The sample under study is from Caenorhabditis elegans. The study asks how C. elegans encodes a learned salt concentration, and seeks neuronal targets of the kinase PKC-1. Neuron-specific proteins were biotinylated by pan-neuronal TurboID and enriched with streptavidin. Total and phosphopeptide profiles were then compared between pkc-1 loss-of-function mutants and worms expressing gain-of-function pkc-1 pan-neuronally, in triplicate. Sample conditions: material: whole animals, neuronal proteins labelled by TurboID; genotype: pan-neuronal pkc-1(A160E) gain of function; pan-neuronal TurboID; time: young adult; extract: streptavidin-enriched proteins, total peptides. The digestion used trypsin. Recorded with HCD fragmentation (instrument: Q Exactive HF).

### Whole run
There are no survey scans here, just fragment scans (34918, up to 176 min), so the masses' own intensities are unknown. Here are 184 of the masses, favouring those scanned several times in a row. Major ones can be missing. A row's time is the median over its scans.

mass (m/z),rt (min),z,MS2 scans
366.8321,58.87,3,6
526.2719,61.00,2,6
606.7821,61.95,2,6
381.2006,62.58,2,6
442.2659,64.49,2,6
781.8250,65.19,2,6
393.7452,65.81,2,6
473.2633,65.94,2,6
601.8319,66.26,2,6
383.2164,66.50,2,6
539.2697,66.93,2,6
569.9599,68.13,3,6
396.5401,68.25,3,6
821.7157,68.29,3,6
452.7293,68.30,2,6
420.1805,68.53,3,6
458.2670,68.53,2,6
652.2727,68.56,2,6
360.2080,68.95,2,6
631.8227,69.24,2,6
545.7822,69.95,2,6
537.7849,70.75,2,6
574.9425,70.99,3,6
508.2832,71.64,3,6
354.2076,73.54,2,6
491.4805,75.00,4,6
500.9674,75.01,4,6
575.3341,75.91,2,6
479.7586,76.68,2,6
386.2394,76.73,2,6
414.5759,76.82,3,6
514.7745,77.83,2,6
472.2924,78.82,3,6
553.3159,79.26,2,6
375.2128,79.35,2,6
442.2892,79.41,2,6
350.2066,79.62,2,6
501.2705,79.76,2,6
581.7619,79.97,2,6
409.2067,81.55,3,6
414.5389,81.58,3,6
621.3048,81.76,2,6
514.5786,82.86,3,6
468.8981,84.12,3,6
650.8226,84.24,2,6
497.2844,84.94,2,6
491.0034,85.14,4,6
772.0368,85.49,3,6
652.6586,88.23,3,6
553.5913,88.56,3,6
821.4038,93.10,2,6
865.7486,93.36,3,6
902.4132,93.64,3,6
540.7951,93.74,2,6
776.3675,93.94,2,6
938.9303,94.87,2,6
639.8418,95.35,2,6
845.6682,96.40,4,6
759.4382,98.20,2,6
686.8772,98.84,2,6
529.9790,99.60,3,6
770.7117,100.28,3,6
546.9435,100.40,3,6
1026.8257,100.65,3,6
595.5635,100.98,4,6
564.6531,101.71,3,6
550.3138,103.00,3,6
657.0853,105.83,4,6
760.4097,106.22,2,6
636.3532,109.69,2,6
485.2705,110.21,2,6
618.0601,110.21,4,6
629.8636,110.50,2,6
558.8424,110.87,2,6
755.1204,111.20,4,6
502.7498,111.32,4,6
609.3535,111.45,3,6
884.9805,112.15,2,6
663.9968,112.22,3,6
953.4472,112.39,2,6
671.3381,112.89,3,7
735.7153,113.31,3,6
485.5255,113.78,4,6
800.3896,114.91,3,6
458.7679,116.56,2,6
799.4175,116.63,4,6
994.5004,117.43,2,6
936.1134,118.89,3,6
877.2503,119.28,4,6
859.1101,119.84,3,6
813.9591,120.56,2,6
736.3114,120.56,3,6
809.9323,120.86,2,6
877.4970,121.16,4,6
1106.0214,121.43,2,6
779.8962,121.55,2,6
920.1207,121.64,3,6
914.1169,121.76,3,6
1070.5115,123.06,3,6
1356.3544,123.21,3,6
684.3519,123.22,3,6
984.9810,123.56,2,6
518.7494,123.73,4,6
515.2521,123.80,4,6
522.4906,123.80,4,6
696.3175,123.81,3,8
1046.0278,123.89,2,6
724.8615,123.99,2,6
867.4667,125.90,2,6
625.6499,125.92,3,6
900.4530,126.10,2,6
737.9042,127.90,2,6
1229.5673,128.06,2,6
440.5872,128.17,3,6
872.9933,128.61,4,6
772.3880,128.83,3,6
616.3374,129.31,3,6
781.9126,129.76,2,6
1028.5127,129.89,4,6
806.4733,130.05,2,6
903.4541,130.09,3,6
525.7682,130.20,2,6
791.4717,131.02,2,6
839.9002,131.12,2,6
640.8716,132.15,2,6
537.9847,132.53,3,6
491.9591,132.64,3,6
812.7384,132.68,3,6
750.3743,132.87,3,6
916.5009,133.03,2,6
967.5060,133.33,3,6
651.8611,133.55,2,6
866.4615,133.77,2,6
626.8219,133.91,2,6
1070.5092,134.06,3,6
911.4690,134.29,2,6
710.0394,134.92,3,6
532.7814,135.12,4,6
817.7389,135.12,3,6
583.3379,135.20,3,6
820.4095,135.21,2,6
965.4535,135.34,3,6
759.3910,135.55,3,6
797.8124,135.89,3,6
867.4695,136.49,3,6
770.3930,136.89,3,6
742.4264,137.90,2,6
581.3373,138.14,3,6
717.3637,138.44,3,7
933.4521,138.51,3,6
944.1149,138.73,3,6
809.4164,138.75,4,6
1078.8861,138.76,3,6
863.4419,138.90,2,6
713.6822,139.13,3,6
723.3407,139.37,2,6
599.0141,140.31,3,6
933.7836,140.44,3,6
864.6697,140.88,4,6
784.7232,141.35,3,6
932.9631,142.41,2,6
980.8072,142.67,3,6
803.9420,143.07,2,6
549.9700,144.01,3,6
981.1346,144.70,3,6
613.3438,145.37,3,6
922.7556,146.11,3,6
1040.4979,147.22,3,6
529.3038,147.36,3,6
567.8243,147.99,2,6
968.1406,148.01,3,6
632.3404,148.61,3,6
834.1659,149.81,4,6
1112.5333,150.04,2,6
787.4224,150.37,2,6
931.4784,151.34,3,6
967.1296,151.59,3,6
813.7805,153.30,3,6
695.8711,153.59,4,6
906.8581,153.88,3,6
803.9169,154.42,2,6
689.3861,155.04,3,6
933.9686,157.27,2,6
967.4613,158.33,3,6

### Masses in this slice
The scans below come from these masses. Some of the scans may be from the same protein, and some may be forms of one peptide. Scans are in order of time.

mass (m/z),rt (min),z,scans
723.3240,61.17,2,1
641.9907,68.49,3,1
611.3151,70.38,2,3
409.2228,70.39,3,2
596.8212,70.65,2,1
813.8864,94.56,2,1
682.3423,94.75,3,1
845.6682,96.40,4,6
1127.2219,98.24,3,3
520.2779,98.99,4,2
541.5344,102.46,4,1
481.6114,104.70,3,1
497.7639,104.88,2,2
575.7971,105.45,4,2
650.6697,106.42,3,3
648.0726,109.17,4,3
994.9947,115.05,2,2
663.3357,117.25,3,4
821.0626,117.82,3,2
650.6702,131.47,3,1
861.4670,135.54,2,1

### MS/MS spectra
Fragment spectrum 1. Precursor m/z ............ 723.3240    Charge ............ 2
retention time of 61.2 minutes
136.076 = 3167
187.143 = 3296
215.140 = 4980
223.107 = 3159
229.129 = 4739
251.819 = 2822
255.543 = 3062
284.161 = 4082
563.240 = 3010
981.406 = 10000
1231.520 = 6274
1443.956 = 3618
Candidate sequences:
1. ITSYSTTESGERD, 0.90
Fragment annotation: 981.41 [y9], 1231.52 [y11], 215.14 [b2], 284.16 [b3-H2O], 187.14 [a2], 136.08 [imm Y], 563.24 [y5]

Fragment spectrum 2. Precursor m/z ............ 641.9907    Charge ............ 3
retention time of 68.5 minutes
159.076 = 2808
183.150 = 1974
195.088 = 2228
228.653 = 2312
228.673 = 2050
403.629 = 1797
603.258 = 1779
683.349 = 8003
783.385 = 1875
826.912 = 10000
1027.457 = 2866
Candidate sequences:
1. TGISAEPIKEDDTEYKK, 0.90
Fragment annotation: 826.91 [y14++], 683.35 [y11++], 1027.46 [y8], 159.08 [b2], 783.39 [y6]

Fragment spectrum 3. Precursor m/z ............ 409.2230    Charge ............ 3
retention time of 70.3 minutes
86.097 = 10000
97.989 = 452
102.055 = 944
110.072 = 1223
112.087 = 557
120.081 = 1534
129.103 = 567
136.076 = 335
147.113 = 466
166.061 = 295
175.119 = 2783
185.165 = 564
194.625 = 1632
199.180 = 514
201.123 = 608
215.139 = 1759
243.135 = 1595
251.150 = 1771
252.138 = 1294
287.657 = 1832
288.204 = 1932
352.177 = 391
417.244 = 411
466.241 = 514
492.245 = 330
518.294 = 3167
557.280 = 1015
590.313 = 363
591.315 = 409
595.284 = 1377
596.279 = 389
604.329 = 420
Candidate sequences:
1. IHSQEITELR, 0.99
Fragment annotation: 86.10 [imm L/I], 518.29 [y4], 175.12 [y1], 288.20 [y2], 251.15 [b2], 215.14 [int(IT)], 243.14 [int(EI)], 595.28 [b5], 110.07 [imm H], 102.06 [imm E], 112.09 [imm R-NH3], 466.24 [b4], 417.24 [y3]

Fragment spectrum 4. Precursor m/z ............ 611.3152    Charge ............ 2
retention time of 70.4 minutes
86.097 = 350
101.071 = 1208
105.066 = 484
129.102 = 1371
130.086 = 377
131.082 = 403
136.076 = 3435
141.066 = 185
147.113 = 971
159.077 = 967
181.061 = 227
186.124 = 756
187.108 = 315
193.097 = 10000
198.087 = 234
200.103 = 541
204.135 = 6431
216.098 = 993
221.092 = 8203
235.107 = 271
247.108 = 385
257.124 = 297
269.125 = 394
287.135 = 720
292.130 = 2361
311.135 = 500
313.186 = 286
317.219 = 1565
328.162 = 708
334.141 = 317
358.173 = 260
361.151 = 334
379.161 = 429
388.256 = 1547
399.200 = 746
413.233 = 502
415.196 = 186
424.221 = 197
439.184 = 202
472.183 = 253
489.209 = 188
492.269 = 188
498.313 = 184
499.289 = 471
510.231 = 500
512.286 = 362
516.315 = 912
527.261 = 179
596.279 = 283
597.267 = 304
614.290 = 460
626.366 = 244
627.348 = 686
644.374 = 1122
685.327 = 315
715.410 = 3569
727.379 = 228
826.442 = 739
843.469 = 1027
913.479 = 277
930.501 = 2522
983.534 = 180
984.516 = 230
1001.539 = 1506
Candidate sequences:
1. GYASQAQQAIGK, 0.99
Fragment annotation: 193.10 [a2], 221.09 [b2], 204.14 [y2], 715.41 [y7], 136.08 [imm Y], 930.50 [y9], 292.13 [b3], 317.22 [y3], 388.26 [y4], 1001.54 [y10], 129.10 [y1-H2O], 101.07 [imm Q], 644.37 [y6], 843.47 [y8], 216.10 [int(SQ)], 147.11 [y1], 159.08 [int(AS)], 516.32 [y5], 186.12 [y2-H2O], 399.20 [int(AQQA)], 826.44 [y8-NH3], 287.14 [int(ASQ)], 328.16 [int(QAQ)], 627.35 [y6-NH3], 200.10 [int(QA)], 499.29 [y5-NH3], 379.16 [b4], 131.08 [int(AS-CO)], 269.13 [int(ASQ-H2O)], 130.09 [y1-NH3], 86.10 [imm L/I], 361.15 [b4-H2O], 187.11 [y2-NH3], 257.12 [int(QQ)], 313.19 [int(QAI)], 913.48 [y9-NH3], 235.11 [int(YA)], 358.17 [int(ASQA)], 198.09 [int(SQ-H2O)], 984.52 [y10-NH3], 492.27 [y10-H2O++], 489.21 [b5-H2O], 415.20 [int(SQAQ)], 141.07 [int(AS-H2O)], 983.53 [y10-H2O]

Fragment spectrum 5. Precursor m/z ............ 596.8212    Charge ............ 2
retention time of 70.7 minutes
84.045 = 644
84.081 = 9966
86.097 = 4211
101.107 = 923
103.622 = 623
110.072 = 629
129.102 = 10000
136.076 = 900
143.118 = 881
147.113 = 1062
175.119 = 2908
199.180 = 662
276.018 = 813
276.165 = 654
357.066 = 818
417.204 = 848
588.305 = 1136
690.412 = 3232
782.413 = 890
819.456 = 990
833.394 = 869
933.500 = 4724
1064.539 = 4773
Candidate sequences:
1. KMNESITTLR, 0.99
Fragment annotation: 84.08 [imm K-NH3], 1064.54 [y9], 933.50 [y8], 86.10 [imm L/I], 690.41 [y6], 175.12 [y1], 588.31 [precursor-NH3++], 819.46 [y7], 101.11 [a1], 84.05 [imm E-H2O]

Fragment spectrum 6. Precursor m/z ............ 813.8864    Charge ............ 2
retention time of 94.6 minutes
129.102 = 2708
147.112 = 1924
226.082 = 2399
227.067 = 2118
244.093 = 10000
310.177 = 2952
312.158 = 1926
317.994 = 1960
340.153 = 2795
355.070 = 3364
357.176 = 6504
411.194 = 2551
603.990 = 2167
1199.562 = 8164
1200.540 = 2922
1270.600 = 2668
Candidate sequences:
1. QDIAGC[Carbamidomethyl]LTETEVYK, 0.90
Fragment annotation: 244.09 [b2], 1199.56 [y10], 357.18 [b3], 310.18 [y2], 340.15 [b3-NH3], 129.10 [y1-H2O], 1270.60 [y11], 226.08 [b2-H2O], 227.07 [b2-NH3], 147.11 [y1]

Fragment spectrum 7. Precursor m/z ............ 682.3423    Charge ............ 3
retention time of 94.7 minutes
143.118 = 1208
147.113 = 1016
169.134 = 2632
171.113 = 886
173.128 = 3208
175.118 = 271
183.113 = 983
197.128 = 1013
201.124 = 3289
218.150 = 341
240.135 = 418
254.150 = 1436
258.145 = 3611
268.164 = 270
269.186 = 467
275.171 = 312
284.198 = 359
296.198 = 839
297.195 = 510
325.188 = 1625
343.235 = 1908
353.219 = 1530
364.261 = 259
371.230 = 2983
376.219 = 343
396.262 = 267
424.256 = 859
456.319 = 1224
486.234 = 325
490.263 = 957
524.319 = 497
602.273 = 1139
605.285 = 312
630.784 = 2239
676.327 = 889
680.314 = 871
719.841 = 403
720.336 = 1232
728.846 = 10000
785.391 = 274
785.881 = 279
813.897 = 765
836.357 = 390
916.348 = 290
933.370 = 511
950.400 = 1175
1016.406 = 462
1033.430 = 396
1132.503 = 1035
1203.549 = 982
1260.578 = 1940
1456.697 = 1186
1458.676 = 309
Candidate sequences:
1. [Carbamidomethyl]-ISLGLPVGAVMNC[Carbamidomethyl]ADNTGAK, 0.90
Fragment annotation: 258.15 [b2], 201.12 [y2-NH3], 371.23 [b3], 343.24 [a3], 325.19 [int(PVGA)], 353.22 [b3-H2O], 254.15 [int(PVG)], 143.12 [a1], 950.40 [y9], 147.11 [y1], 490.26 [y5], 676.33 [y7], 171.11 [b1], 424.26 [int(PVGAV)], 933.37 [y9-NH3], 240.14 [b2-H2O], 836.36 [y8], 284.20 [int(LGL)], 376.22 [y4], 218.15 [y2], 275.17 [y3], 605.29 [y6], 268.16 [int(GLP)]

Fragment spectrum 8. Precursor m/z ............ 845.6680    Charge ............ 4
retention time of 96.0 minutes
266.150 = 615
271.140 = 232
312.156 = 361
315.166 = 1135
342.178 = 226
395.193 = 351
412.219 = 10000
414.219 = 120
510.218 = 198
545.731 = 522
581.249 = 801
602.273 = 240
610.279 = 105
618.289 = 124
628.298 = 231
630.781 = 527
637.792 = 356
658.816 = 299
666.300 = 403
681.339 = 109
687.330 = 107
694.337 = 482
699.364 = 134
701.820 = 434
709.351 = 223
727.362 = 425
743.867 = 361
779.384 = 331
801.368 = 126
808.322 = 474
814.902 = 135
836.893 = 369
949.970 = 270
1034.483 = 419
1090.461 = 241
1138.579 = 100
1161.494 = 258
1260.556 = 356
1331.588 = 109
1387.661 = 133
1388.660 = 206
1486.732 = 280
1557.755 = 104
Candidate sequences:
1. IIPGANHESDPNAAVAAAQAASGQPVDTTGGVPPAQ, 0.90
Fragment annotation: 412.22 [y4], 315.17 [y3], 266.15 [int(PPA)], 694.34 [b14++], 1034.48 [b10], 312.16 [int(PVD)], 743.87 [b15++], 395.19 [y4-NH3], 779.38 [b16++], 658.82 [b13++], 1486.73 [b15], 949.97 [b20++], 271.14 [int(AAQ)], 342.18 [int(AAAQ)], 709.35 [y8-NH3], 1388.66 [b14 13C], 814.90 [b17++], 1387.66 [b14], 1557.76 [b16], 1138.58 [y12]

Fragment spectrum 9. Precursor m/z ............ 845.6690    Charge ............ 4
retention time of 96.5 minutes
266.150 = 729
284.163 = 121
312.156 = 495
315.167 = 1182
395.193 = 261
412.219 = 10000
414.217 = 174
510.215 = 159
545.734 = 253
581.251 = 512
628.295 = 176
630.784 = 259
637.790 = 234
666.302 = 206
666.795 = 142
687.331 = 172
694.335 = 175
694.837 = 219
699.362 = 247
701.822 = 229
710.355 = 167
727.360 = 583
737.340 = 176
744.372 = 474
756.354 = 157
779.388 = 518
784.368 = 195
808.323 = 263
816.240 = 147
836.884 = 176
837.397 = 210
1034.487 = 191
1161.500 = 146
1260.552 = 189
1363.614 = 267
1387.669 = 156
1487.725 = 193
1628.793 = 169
The same precursor as scan 8. Shared peaks include scan 8's b10, b14, b14++, b16++, y3 and y4.
Candidate sequences:
1. IIPGANHESDPNAAVAAAQAASGQPVDTTGGVPPAQ, 0.60
Fragment annotation: 412.22 [y4], 315.17 [y3], 266.15 [int(PPA)], 779.39 [b16++], 312.16 [int(PVD)], 395.19 [y4-NH3], 694.84 [b14++ 13C], 1034.49 [b10], 694.34 [b14++], 1628.79 [b17], 1387.67 [b14]

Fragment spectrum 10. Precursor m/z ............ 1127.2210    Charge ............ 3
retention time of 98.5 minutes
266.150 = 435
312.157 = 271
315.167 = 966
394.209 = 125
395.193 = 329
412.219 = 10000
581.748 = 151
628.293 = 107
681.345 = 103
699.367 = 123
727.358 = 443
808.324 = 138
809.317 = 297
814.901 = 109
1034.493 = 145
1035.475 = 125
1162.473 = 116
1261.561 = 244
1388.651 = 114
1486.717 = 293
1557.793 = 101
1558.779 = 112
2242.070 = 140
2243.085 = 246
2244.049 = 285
The same neutral mass as scan 8, in a different charge state, but 3 min later. Recurring here: scan 8's b10, b15, b17++, y3 and y4.
Candidate sequences:
1. IIPGANHESDPNAAVAAAQAASGQPVDTTGGVPPAQ, 0.60
Fragment annotation: 412.22 [y4], 315.17 [y3], 266.15 [int(PPA)], 395.19 [y4-NH3], 1486.72 [b15], 312.16 [int(PVD)], 2243.09 [b24 13C], 1034.49 [b10], 2242.07 [b24], 394.21 [y4-H2O], 814.90 [b17++], 1557.79 [b16]

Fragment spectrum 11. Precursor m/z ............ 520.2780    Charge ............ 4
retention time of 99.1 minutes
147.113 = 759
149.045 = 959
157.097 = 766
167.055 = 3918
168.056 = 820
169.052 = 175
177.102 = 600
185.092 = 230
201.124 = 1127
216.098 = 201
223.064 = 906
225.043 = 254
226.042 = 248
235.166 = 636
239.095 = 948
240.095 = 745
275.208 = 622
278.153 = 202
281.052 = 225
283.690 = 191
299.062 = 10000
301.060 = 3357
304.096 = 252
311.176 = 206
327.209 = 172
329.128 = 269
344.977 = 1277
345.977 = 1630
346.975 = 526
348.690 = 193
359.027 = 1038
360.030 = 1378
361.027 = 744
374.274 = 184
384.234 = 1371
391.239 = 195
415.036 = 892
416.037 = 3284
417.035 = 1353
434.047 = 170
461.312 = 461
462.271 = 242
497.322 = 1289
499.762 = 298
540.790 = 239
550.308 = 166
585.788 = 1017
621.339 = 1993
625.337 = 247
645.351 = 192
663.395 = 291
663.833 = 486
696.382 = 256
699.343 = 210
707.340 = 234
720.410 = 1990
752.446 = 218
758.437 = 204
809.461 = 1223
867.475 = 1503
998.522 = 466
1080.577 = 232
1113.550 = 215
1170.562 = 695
Candidate sequences:
1. LNRLPSAGVGDMFVC[Carbamidomethyl]SVKK, 0.99
Fragment annotation: 621.34 [y5], 720.41 [y6], 867.48 [y7], 384.23 [b3], 497.32 [b4], 809.46 [b8], 585.79 [y10++], 147.11 [y1], 1170.56 [y10], 275.21 [y2], 663.83 [y12++], 998.52 [y8], 461.31 [y4], 499.76 [y8++], 663.40 [b6-H2O], 304.10 [int(GDM)], 540.79 [b11++], 1080.58 [b11], 752.45 [b7], 1113.55 [y9], 699.34 [y13++], 311.18 [y5++], 216.10 [int(SAG)], 374.27 [y3]

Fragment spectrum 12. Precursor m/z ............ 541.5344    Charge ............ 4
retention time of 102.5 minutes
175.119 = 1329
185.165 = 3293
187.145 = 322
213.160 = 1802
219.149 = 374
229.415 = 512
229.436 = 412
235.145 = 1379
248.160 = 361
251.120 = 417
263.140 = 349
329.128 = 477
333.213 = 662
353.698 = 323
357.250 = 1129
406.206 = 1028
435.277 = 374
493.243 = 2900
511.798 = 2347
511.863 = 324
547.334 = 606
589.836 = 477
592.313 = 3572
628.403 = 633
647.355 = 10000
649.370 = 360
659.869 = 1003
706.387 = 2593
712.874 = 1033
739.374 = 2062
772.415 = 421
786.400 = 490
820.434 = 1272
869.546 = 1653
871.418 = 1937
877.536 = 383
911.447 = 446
Candidate sequences:
1. GRLNRLPSAGVGDMFVC[Carbamidomethyl]SVK, 0.90
Fragment annotation: 647.36 [b13++], 592.31 [y5], 493.24 [y4], 511.80 [b10++], 739.37 [y6], 712.87 [b14++], 333.21 [y3], 589.84 [b12++]

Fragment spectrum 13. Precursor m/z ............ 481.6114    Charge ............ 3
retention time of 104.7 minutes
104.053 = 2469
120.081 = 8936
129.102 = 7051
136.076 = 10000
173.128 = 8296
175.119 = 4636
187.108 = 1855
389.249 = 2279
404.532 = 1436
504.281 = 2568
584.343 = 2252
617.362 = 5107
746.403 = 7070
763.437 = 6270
Candidate sequences:
1. NKELVIELDTLR, 0.99
Fragment annotation: 746.40 [y6], 617.36 [y5], 175.12 [y1], 504.28 [y4], 389.25 [y3], 584.34 [b5]

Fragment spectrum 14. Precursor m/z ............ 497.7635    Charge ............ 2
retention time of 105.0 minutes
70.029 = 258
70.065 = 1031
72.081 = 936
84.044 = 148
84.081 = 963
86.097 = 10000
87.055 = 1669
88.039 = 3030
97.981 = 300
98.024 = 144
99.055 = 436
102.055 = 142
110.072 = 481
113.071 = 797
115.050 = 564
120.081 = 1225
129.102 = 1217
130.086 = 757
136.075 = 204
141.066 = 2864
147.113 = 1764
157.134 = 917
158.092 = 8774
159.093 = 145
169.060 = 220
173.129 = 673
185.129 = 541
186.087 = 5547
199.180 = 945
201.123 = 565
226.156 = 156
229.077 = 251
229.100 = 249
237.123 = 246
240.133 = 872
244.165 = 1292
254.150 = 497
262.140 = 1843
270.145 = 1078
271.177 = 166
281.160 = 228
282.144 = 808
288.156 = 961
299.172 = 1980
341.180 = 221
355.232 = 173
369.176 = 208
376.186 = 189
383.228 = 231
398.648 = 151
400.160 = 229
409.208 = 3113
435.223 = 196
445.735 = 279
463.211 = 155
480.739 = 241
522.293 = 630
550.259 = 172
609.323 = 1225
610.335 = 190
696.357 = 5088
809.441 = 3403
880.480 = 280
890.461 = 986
Candidate sequences:
1. NALSSIFDK, 0.99
Fragment annotation: 86.10 [imm L/I], 158.09 [a2], 186.09 [b2], 696.36 [y6], 809.44 [y7], 409.21 [y3], 88.04 [imm D], 299.17 [b3], 262.14 [y2], 147.11 [y1], 87.06 [a1], 120.08 [imm F], 609.32 [y5], 129.10 [y1-H2O], 270.15 [int(LSS-H2O)], 84.08 [imm K-NH3], 288.16 [int(LSS)], 157.13 [int(AL-CO)], 282.14 [b3-NH3], 130.09 [y1-NH3], 173.13 [int(LS-CO)], 522.29 [y4], 201.12 [int(LS)], 185.13 [int(AL)], 880.48 [y8], 281.16 [b3-H2O], 169.06 [b2-NH3], 369.18 [b4-NH3], 435.22 [int(SSIF)], 376.19 [int(IFD)], 271.18 [a3]

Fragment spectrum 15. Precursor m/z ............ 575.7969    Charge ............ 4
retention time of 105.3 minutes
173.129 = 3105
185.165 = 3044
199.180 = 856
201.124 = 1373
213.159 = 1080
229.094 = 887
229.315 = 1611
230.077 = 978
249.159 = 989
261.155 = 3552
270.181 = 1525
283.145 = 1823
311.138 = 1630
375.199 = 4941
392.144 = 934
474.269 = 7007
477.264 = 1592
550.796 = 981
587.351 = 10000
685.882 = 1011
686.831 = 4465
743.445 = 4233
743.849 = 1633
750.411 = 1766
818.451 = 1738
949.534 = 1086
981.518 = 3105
Candidate sequences:
1. RKDGTFIYFEDNAGVIVNNK, 0.90
Fragment annotation: 587.35 [y5], 474.27 [y4], 375.20 [y3], 686.83 [b11++], 743.45 [y7], 261.16 [y2], 981.52 [b8], 185.17 [int(VI-CO)], 283.15 [int(YF-CO)], 818.45 [b7], 743.85 [b12++], 311.14 [int(YF)], 270.18 [int(GVI)], 213.16 [int(VI)], 230.08 [int(DN)], 392.14 [int(FED)], 229.09 [int(NN)]

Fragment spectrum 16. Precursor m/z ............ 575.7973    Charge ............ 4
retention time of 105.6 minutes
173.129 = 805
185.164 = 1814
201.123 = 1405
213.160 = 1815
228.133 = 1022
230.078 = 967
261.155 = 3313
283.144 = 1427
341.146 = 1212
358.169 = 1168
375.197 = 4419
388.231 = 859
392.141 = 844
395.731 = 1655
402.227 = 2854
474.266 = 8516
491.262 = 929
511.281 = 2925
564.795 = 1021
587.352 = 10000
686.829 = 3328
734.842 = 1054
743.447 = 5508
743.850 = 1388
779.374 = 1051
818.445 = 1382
The same precursor as scan 15 and at about the same time. The peaks in common include scan 15's b7, b11++, b12++, y2, y3, y4, y5 and y7.
Candidate sequences:
1. RKDGTFIYFEDNAGVIVNNK, 0.99
Fragment annotation: 587.35 [y5], 474.27 [y4], 743.45 [y7], 375.20 [y3], 686.83 [b11++], 261.16 [y2], 213.16 [int(VI)], 185.16 [int(VI-CO)], 743.85 [b12++], 818.45 [b7], 358.17 [y3-NH3], 734.84 [b12-H2O++], 779.37 [b13++], 228.13 [int(AGV)], 564.80 [b9++], 230.08 [int(DN)], 491.26 [b8++]

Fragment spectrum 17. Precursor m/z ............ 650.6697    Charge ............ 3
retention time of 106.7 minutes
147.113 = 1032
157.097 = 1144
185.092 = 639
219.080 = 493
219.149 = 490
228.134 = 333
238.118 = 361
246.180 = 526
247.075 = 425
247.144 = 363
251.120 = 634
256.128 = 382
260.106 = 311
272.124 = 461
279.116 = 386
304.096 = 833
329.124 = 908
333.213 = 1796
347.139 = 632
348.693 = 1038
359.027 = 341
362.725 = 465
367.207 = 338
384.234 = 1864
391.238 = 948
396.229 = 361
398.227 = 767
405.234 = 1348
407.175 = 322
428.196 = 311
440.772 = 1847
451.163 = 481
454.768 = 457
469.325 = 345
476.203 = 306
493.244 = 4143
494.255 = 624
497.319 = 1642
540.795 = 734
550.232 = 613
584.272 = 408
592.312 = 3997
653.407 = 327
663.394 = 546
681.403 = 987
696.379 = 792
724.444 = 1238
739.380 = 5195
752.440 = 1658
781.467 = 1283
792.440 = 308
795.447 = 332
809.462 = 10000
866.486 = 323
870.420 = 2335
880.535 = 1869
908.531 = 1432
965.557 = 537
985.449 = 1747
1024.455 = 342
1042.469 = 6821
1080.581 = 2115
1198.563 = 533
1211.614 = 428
Against scan 11, the neutral mass is about 128.10 Da lighter. Recurring here: scan 11's b3, b4, b7, b8, b11, b11++ and y1. Shifted by that mass: that scan's y3 to 246.18 (y2 here), y4 to 333.21 (y3 here), y5 to 493.24 (y4 here), y6 to 592.31 (y5 here), y7 to 739.38 (y6 here).
Candidate sequences:
1. LNRLPSAGVGDMFVC[Carbamidomethyl]SVK, 0.99
Fragment annotation: 809.46 [b8], 1042.47 [y9], 739.38 [y6], 493.24 [y4], 592.31 [y5], 870.42 [y7], 1080.58 [b11], 880.54 [a9], 384.23 [b3], 333.21 [y3], 985.45 [y8], 752.44 [b7], 497.32 [b4], 908.53 [b9], 405.23 [b8++], 781.47 [a8], 724.44 [a7], 157.10 [int(GV)], 147.11 [y1], 681.40 [b6], 304.10 [int(GDM)], 540.80 [b11++], 185.09 [int(PS)], 251.12 [int(MF-CO)], 347.14 [int(VC[Carbamidomethyl]S)], 663.39 [b6-H2O], 965.56 [b10], 1198.56 [y11], 246.18 [y2], 219.08 [int(DM-CO)], 219.15 [int(FV-CO)], 451.16 [int(GDMF)], 272.12 [int(VGD)], 454.77 [b9++], 1211.61 [b12], 247.08 [int(DM)], 279.12 [int(MF)], 256.13 [int(PSA)], 247.14 [int(FV)], 238.12 [y4-H2O++], 396.23 [b8-H2O++], 469.33 [a4], 1024.46 [y9-H2O], 367.21 [b3-NH3], 228.13 [b2], 653.41 [a6], 407.18 [int(FVC[Carbamidomethyl])], 260.11 [int(VC[Carbamidomethyl])], 792.44 [b8-NH3]

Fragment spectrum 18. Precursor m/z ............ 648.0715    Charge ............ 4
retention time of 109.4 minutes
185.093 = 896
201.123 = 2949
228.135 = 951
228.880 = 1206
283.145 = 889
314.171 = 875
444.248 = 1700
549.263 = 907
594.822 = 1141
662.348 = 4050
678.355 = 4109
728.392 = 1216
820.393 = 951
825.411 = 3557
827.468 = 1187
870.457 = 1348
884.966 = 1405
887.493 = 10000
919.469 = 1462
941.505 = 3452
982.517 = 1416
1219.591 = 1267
Candidate sequences:
1. KDGTFIYFEDNAGVIVNNKGEMK, 0.90
Fragment annotation: 678.36 [y13-H2O++], 662.35 [b6], 825.41 [b7], 919.47 [y8], 594.82 [y11++], 228.14 [int(AGV)], 820.39 [y7], 549.26 [b5]

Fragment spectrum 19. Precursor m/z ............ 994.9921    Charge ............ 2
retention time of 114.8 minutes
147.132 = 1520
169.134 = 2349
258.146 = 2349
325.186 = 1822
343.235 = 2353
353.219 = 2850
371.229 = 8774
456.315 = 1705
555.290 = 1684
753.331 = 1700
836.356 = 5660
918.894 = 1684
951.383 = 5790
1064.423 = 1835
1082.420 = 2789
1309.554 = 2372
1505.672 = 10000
Candidate sequences:
1. ISLGLPVGAVMN[Deamidated]C[Carbamidomethyl]ADNTGAK, 0.85
Fragment annotation: 1505.67 [y15], 371.23 [b4], 951.38 [y9], 836.36 [y8], 353.22 [b4-H2O], 1082.42 [y10], 1309.55 [y13], 343.24 [a4], 258.15 [y3-NH3], 1064.42 [y10-H2O], 325.19 [int(PVGA)]

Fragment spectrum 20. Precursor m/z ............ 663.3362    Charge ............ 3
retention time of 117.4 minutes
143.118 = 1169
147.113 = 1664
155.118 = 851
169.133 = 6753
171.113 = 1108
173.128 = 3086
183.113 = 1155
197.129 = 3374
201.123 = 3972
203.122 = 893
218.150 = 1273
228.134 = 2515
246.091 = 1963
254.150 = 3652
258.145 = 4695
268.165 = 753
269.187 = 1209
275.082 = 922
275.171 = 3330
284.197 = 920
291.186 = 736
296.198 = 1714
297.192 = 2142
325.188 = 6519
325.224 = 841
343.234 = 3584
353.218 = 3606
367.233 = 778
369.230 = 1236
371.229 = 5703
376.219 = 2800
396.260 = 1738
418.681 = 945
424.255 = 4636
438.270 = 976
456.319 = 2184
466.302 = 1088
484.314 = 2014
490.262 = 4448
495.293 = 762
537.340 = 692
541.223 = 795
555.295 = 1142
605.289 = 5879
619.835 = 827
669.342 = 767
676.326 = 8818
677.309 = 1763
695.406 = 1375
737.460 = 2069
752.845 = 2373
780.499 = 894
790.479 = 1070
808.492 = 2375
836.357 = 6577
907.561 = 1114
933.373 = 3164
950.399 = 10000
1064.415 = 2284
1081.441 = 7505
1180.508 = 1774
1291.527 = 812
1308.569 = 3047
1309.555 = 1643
Relative to scan 7, the neutral mass is about 57.02 Da lighter. Recurring here: that scan's y2, y3, y4, y5, y6, y7, y8 and y9. Shifted by that mass: scan 7's b2 to 201.12.
Candidate sequences:
1. ISLGLPVGAVMNC[Carbamidomethyl]ADNTGAK, 0.99
Fragment annotation: 950.40 [y9], 676.33 [y7], 1081.44 [y10], 169.13 [int(PV-CO)], 836.36 [y8], 325.19 [int(PVGA)], 605.29 [y6], 371.23 [b4], 258.15 [y3-NH3], 424.26 [int(PVGAV)], 490.26 [y5], 201.12 [b2], 254.15 [int(PVG)], 353.22 [b4-H2O], 343.23 [a4], 197.13 [int(PV)], 275.17 [y3], 933.37 [y9-NH3], 173.13 [a2], 1308.57 [y13], 376.22 [y4], 228.13 [int(VGA)], 808.49 [b9], 752.85 [y15++], 1064.42 [y10-NH3], 456.32 [a5], 737.46 [b8], 484.31 [b5], 246.09 [int(MN)], 1180.51 [y11], 296.20 [b3-H2O], 147.11 [y1], 218.15 [y2], 143.12 [int(LG-CO)], 183.11 [b2-H2O], 555.30 [int(PVGAVM)], 907.56 [b10], 171.11 [int(LG)], 466.30 [b5-H2O], 790.48 [b9-H2O], 418.68 [y8++], 275.08 [int(NC[Carbamidomethyl])], 284.20 [int(LGL)], 780.50 [a9], 541.22 [y10++], 367.23 [int(GLPV)], 268.17 [int(GLP)]

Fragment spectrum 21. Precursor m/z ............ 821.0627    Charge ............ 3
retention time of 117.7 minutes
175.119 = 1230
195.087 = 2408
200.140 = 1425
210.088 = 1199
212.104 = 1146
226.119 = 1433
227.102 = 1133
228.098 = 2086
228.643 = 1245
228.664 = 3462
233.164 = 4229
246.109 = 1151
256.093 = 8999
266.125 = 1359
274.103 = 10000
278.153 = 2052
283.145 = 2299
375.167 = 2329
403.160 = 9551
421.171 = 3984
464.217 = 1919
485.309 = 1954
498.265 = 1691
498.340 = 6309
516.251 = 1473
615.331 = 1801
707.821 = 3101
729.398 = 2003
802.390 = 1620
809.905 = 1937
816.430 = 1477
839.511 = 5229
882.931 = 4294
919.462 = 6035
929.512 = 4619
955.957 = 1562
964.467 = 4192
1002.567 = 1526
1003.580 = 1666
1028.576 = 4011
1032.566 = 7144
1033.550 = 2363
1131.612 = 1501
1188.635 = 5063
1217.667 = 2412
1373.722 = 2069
Candidate sequences:
1. DGTFIYFEDNAGVIVNNKGEMK, 0.99
Fragment annotation: 274.10 [b3], 403.16 [b4-H2O], 256.09 [b3-H2O], 919.46 [y8], 1188.64 [y11], 882.93 [y16++], 964.47 [y17++], 421.17 [b4], 1373.72 [y13], 278.15 [y2], 464.22 [y4], 802.39 [y7-H2O], 955.96 [y17-NH3++], 1131.61 [y10], 516.25 [b5-H2O], 246.11 [a3]

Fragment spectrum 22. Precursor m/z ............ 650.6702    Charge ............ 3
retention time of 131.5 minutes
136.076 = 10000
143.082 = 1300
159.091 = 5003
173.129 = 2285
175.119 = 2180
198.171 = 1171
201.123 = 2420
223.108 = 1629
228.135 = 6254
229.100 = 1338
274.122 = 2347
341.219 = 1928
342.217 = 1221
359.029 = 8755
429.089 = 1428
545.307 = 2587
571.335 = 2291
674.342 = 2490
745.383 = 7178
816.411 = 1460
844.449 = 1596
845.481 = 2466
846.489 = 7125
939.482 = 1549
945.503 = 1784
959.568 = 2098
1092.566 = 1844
Candidate sequences:
1. IC[Carbamidomethyl]LDDKLFTVAEEIGAR, 0.99
Fragment annotation: 745.38 [y7], 545.31 [y5], 674.34 [y6], 274.12 [b2], 175.12 [y1], 1092.57 [y10], 945.50 [y9], 844.45 [y8]

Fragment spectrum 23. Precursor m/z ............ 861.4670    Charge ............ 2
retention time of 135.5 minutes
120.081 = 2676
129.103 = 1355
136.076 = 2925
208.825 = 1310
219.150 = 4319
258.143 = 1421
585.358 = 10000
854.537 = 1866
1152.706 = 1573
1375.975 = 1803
Candidate sequences:
1. FVYC[Carbamidomethyl]GLQGLVPVLEK, 0.60
Fragment annotation: 585.36 [y5], 219.15 [a2], 136.08 [imm Y], 120.08 [imm F], 854.54 [y8], 1152.71 [y11], 258.14 [y2-H2O], 129.10 [y1-H2O]

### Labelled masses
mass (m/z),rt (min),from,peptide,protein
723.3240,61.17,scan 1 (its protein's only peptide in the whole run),ITSYSTTESGERD,clec-4 (rests on one peptide)
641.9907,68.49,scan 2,TGISAEPIKEDDTEYKK,kin-2
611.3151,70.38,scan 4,GYASQAQQAIGK,tpan-1
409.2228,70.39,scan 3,IHSQEITELR,ifb-2
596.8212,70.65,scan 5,KMNESITTLR,ifb-2
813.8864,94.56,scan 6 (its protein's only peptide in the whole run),QDIAGC[Carbamidomethyl]LTETEVYK,arl-1 (rests on one peptide)
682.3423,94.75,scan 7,[Carbamidomethyl]-ISLGLPVGAVMNC[Carbamidomethyl]ADNTGAK,rpl-23
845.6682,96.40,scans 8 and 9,IIPGANHESDPNAAVAAAQAASGQPVDTTGGVPPAQ,tpan-1
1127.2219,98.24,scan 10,IIPGANHESDPNAAVAAAQAASGQPVDTTGGVPPAQ (uncertain),"tpan-1, if the peptide is right"
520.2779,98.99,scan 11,LNRLPSAGVGDMFVC[Carbamidomethyl]SVKK,rpl-23
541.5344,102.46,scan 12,GRLNRLPSAGVGDMFVC[Carbamidomethyl]SVK,rpl-23
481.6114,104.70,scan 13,NKELVIELDTLR,ifb-2
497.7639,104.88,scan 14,NALSSIFDK,tpan-1
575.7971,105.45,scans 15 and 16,RKDGTFIYFEDNAGVIVNNK,rpl-23
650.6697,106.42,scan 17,LNRLPSAGVGDMFVC[Carbamidomethyl]SVK,rpl-23
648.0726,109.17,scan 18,KDGTFIYFEDNAGVIVNNKGEMK,rpl-23
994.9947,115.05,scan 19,ISLGLPVGAVMN[Deamidated]C[Carbamidomethyl]ADNTGAK,rpl-23
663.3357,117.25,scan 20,ISLGLPVGAVMNC[Carbamidomethyl]ADNTGAK,rpl-23
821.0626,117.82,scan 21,DGTFIYFEDNAGVIVNNKGEMK,rpl-23
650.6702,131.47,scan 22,IC[Carbamidomethyl]LDDKLFTVAEEIGAR,math-33
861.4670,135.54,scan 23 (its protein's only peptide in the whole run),FVYC[Carbamidomethyl]GLQGLVPVLEK (uncertain),"agl-1, if the peptide is right (rests on one peptide)"

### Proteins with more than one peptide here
- Scans 3, 5 and 13: 3 peptides of Intermediate filament protein ifb-2 (ifb-2, Q19286). These scans cover residues 64-75, 215-224 and 295-304 of its 543 residues.
- Scans 4, 8 and 14: 3 peptides of Antitoxin (tpan-1, Q9XXE2). These scans cover residues 7-15 and 29-76 of its 76 residues. Scans 9 and 10 may belong here too.
- Scans 7, 11, 12, 15, 16, 17, 18, 19, 20 and 21: 7 peptides of Large ribosomal subunit protein uL14 (rpl-23, P48158). These scans cover residues 16-35, 47-67 and 90-113 of its 140 residues.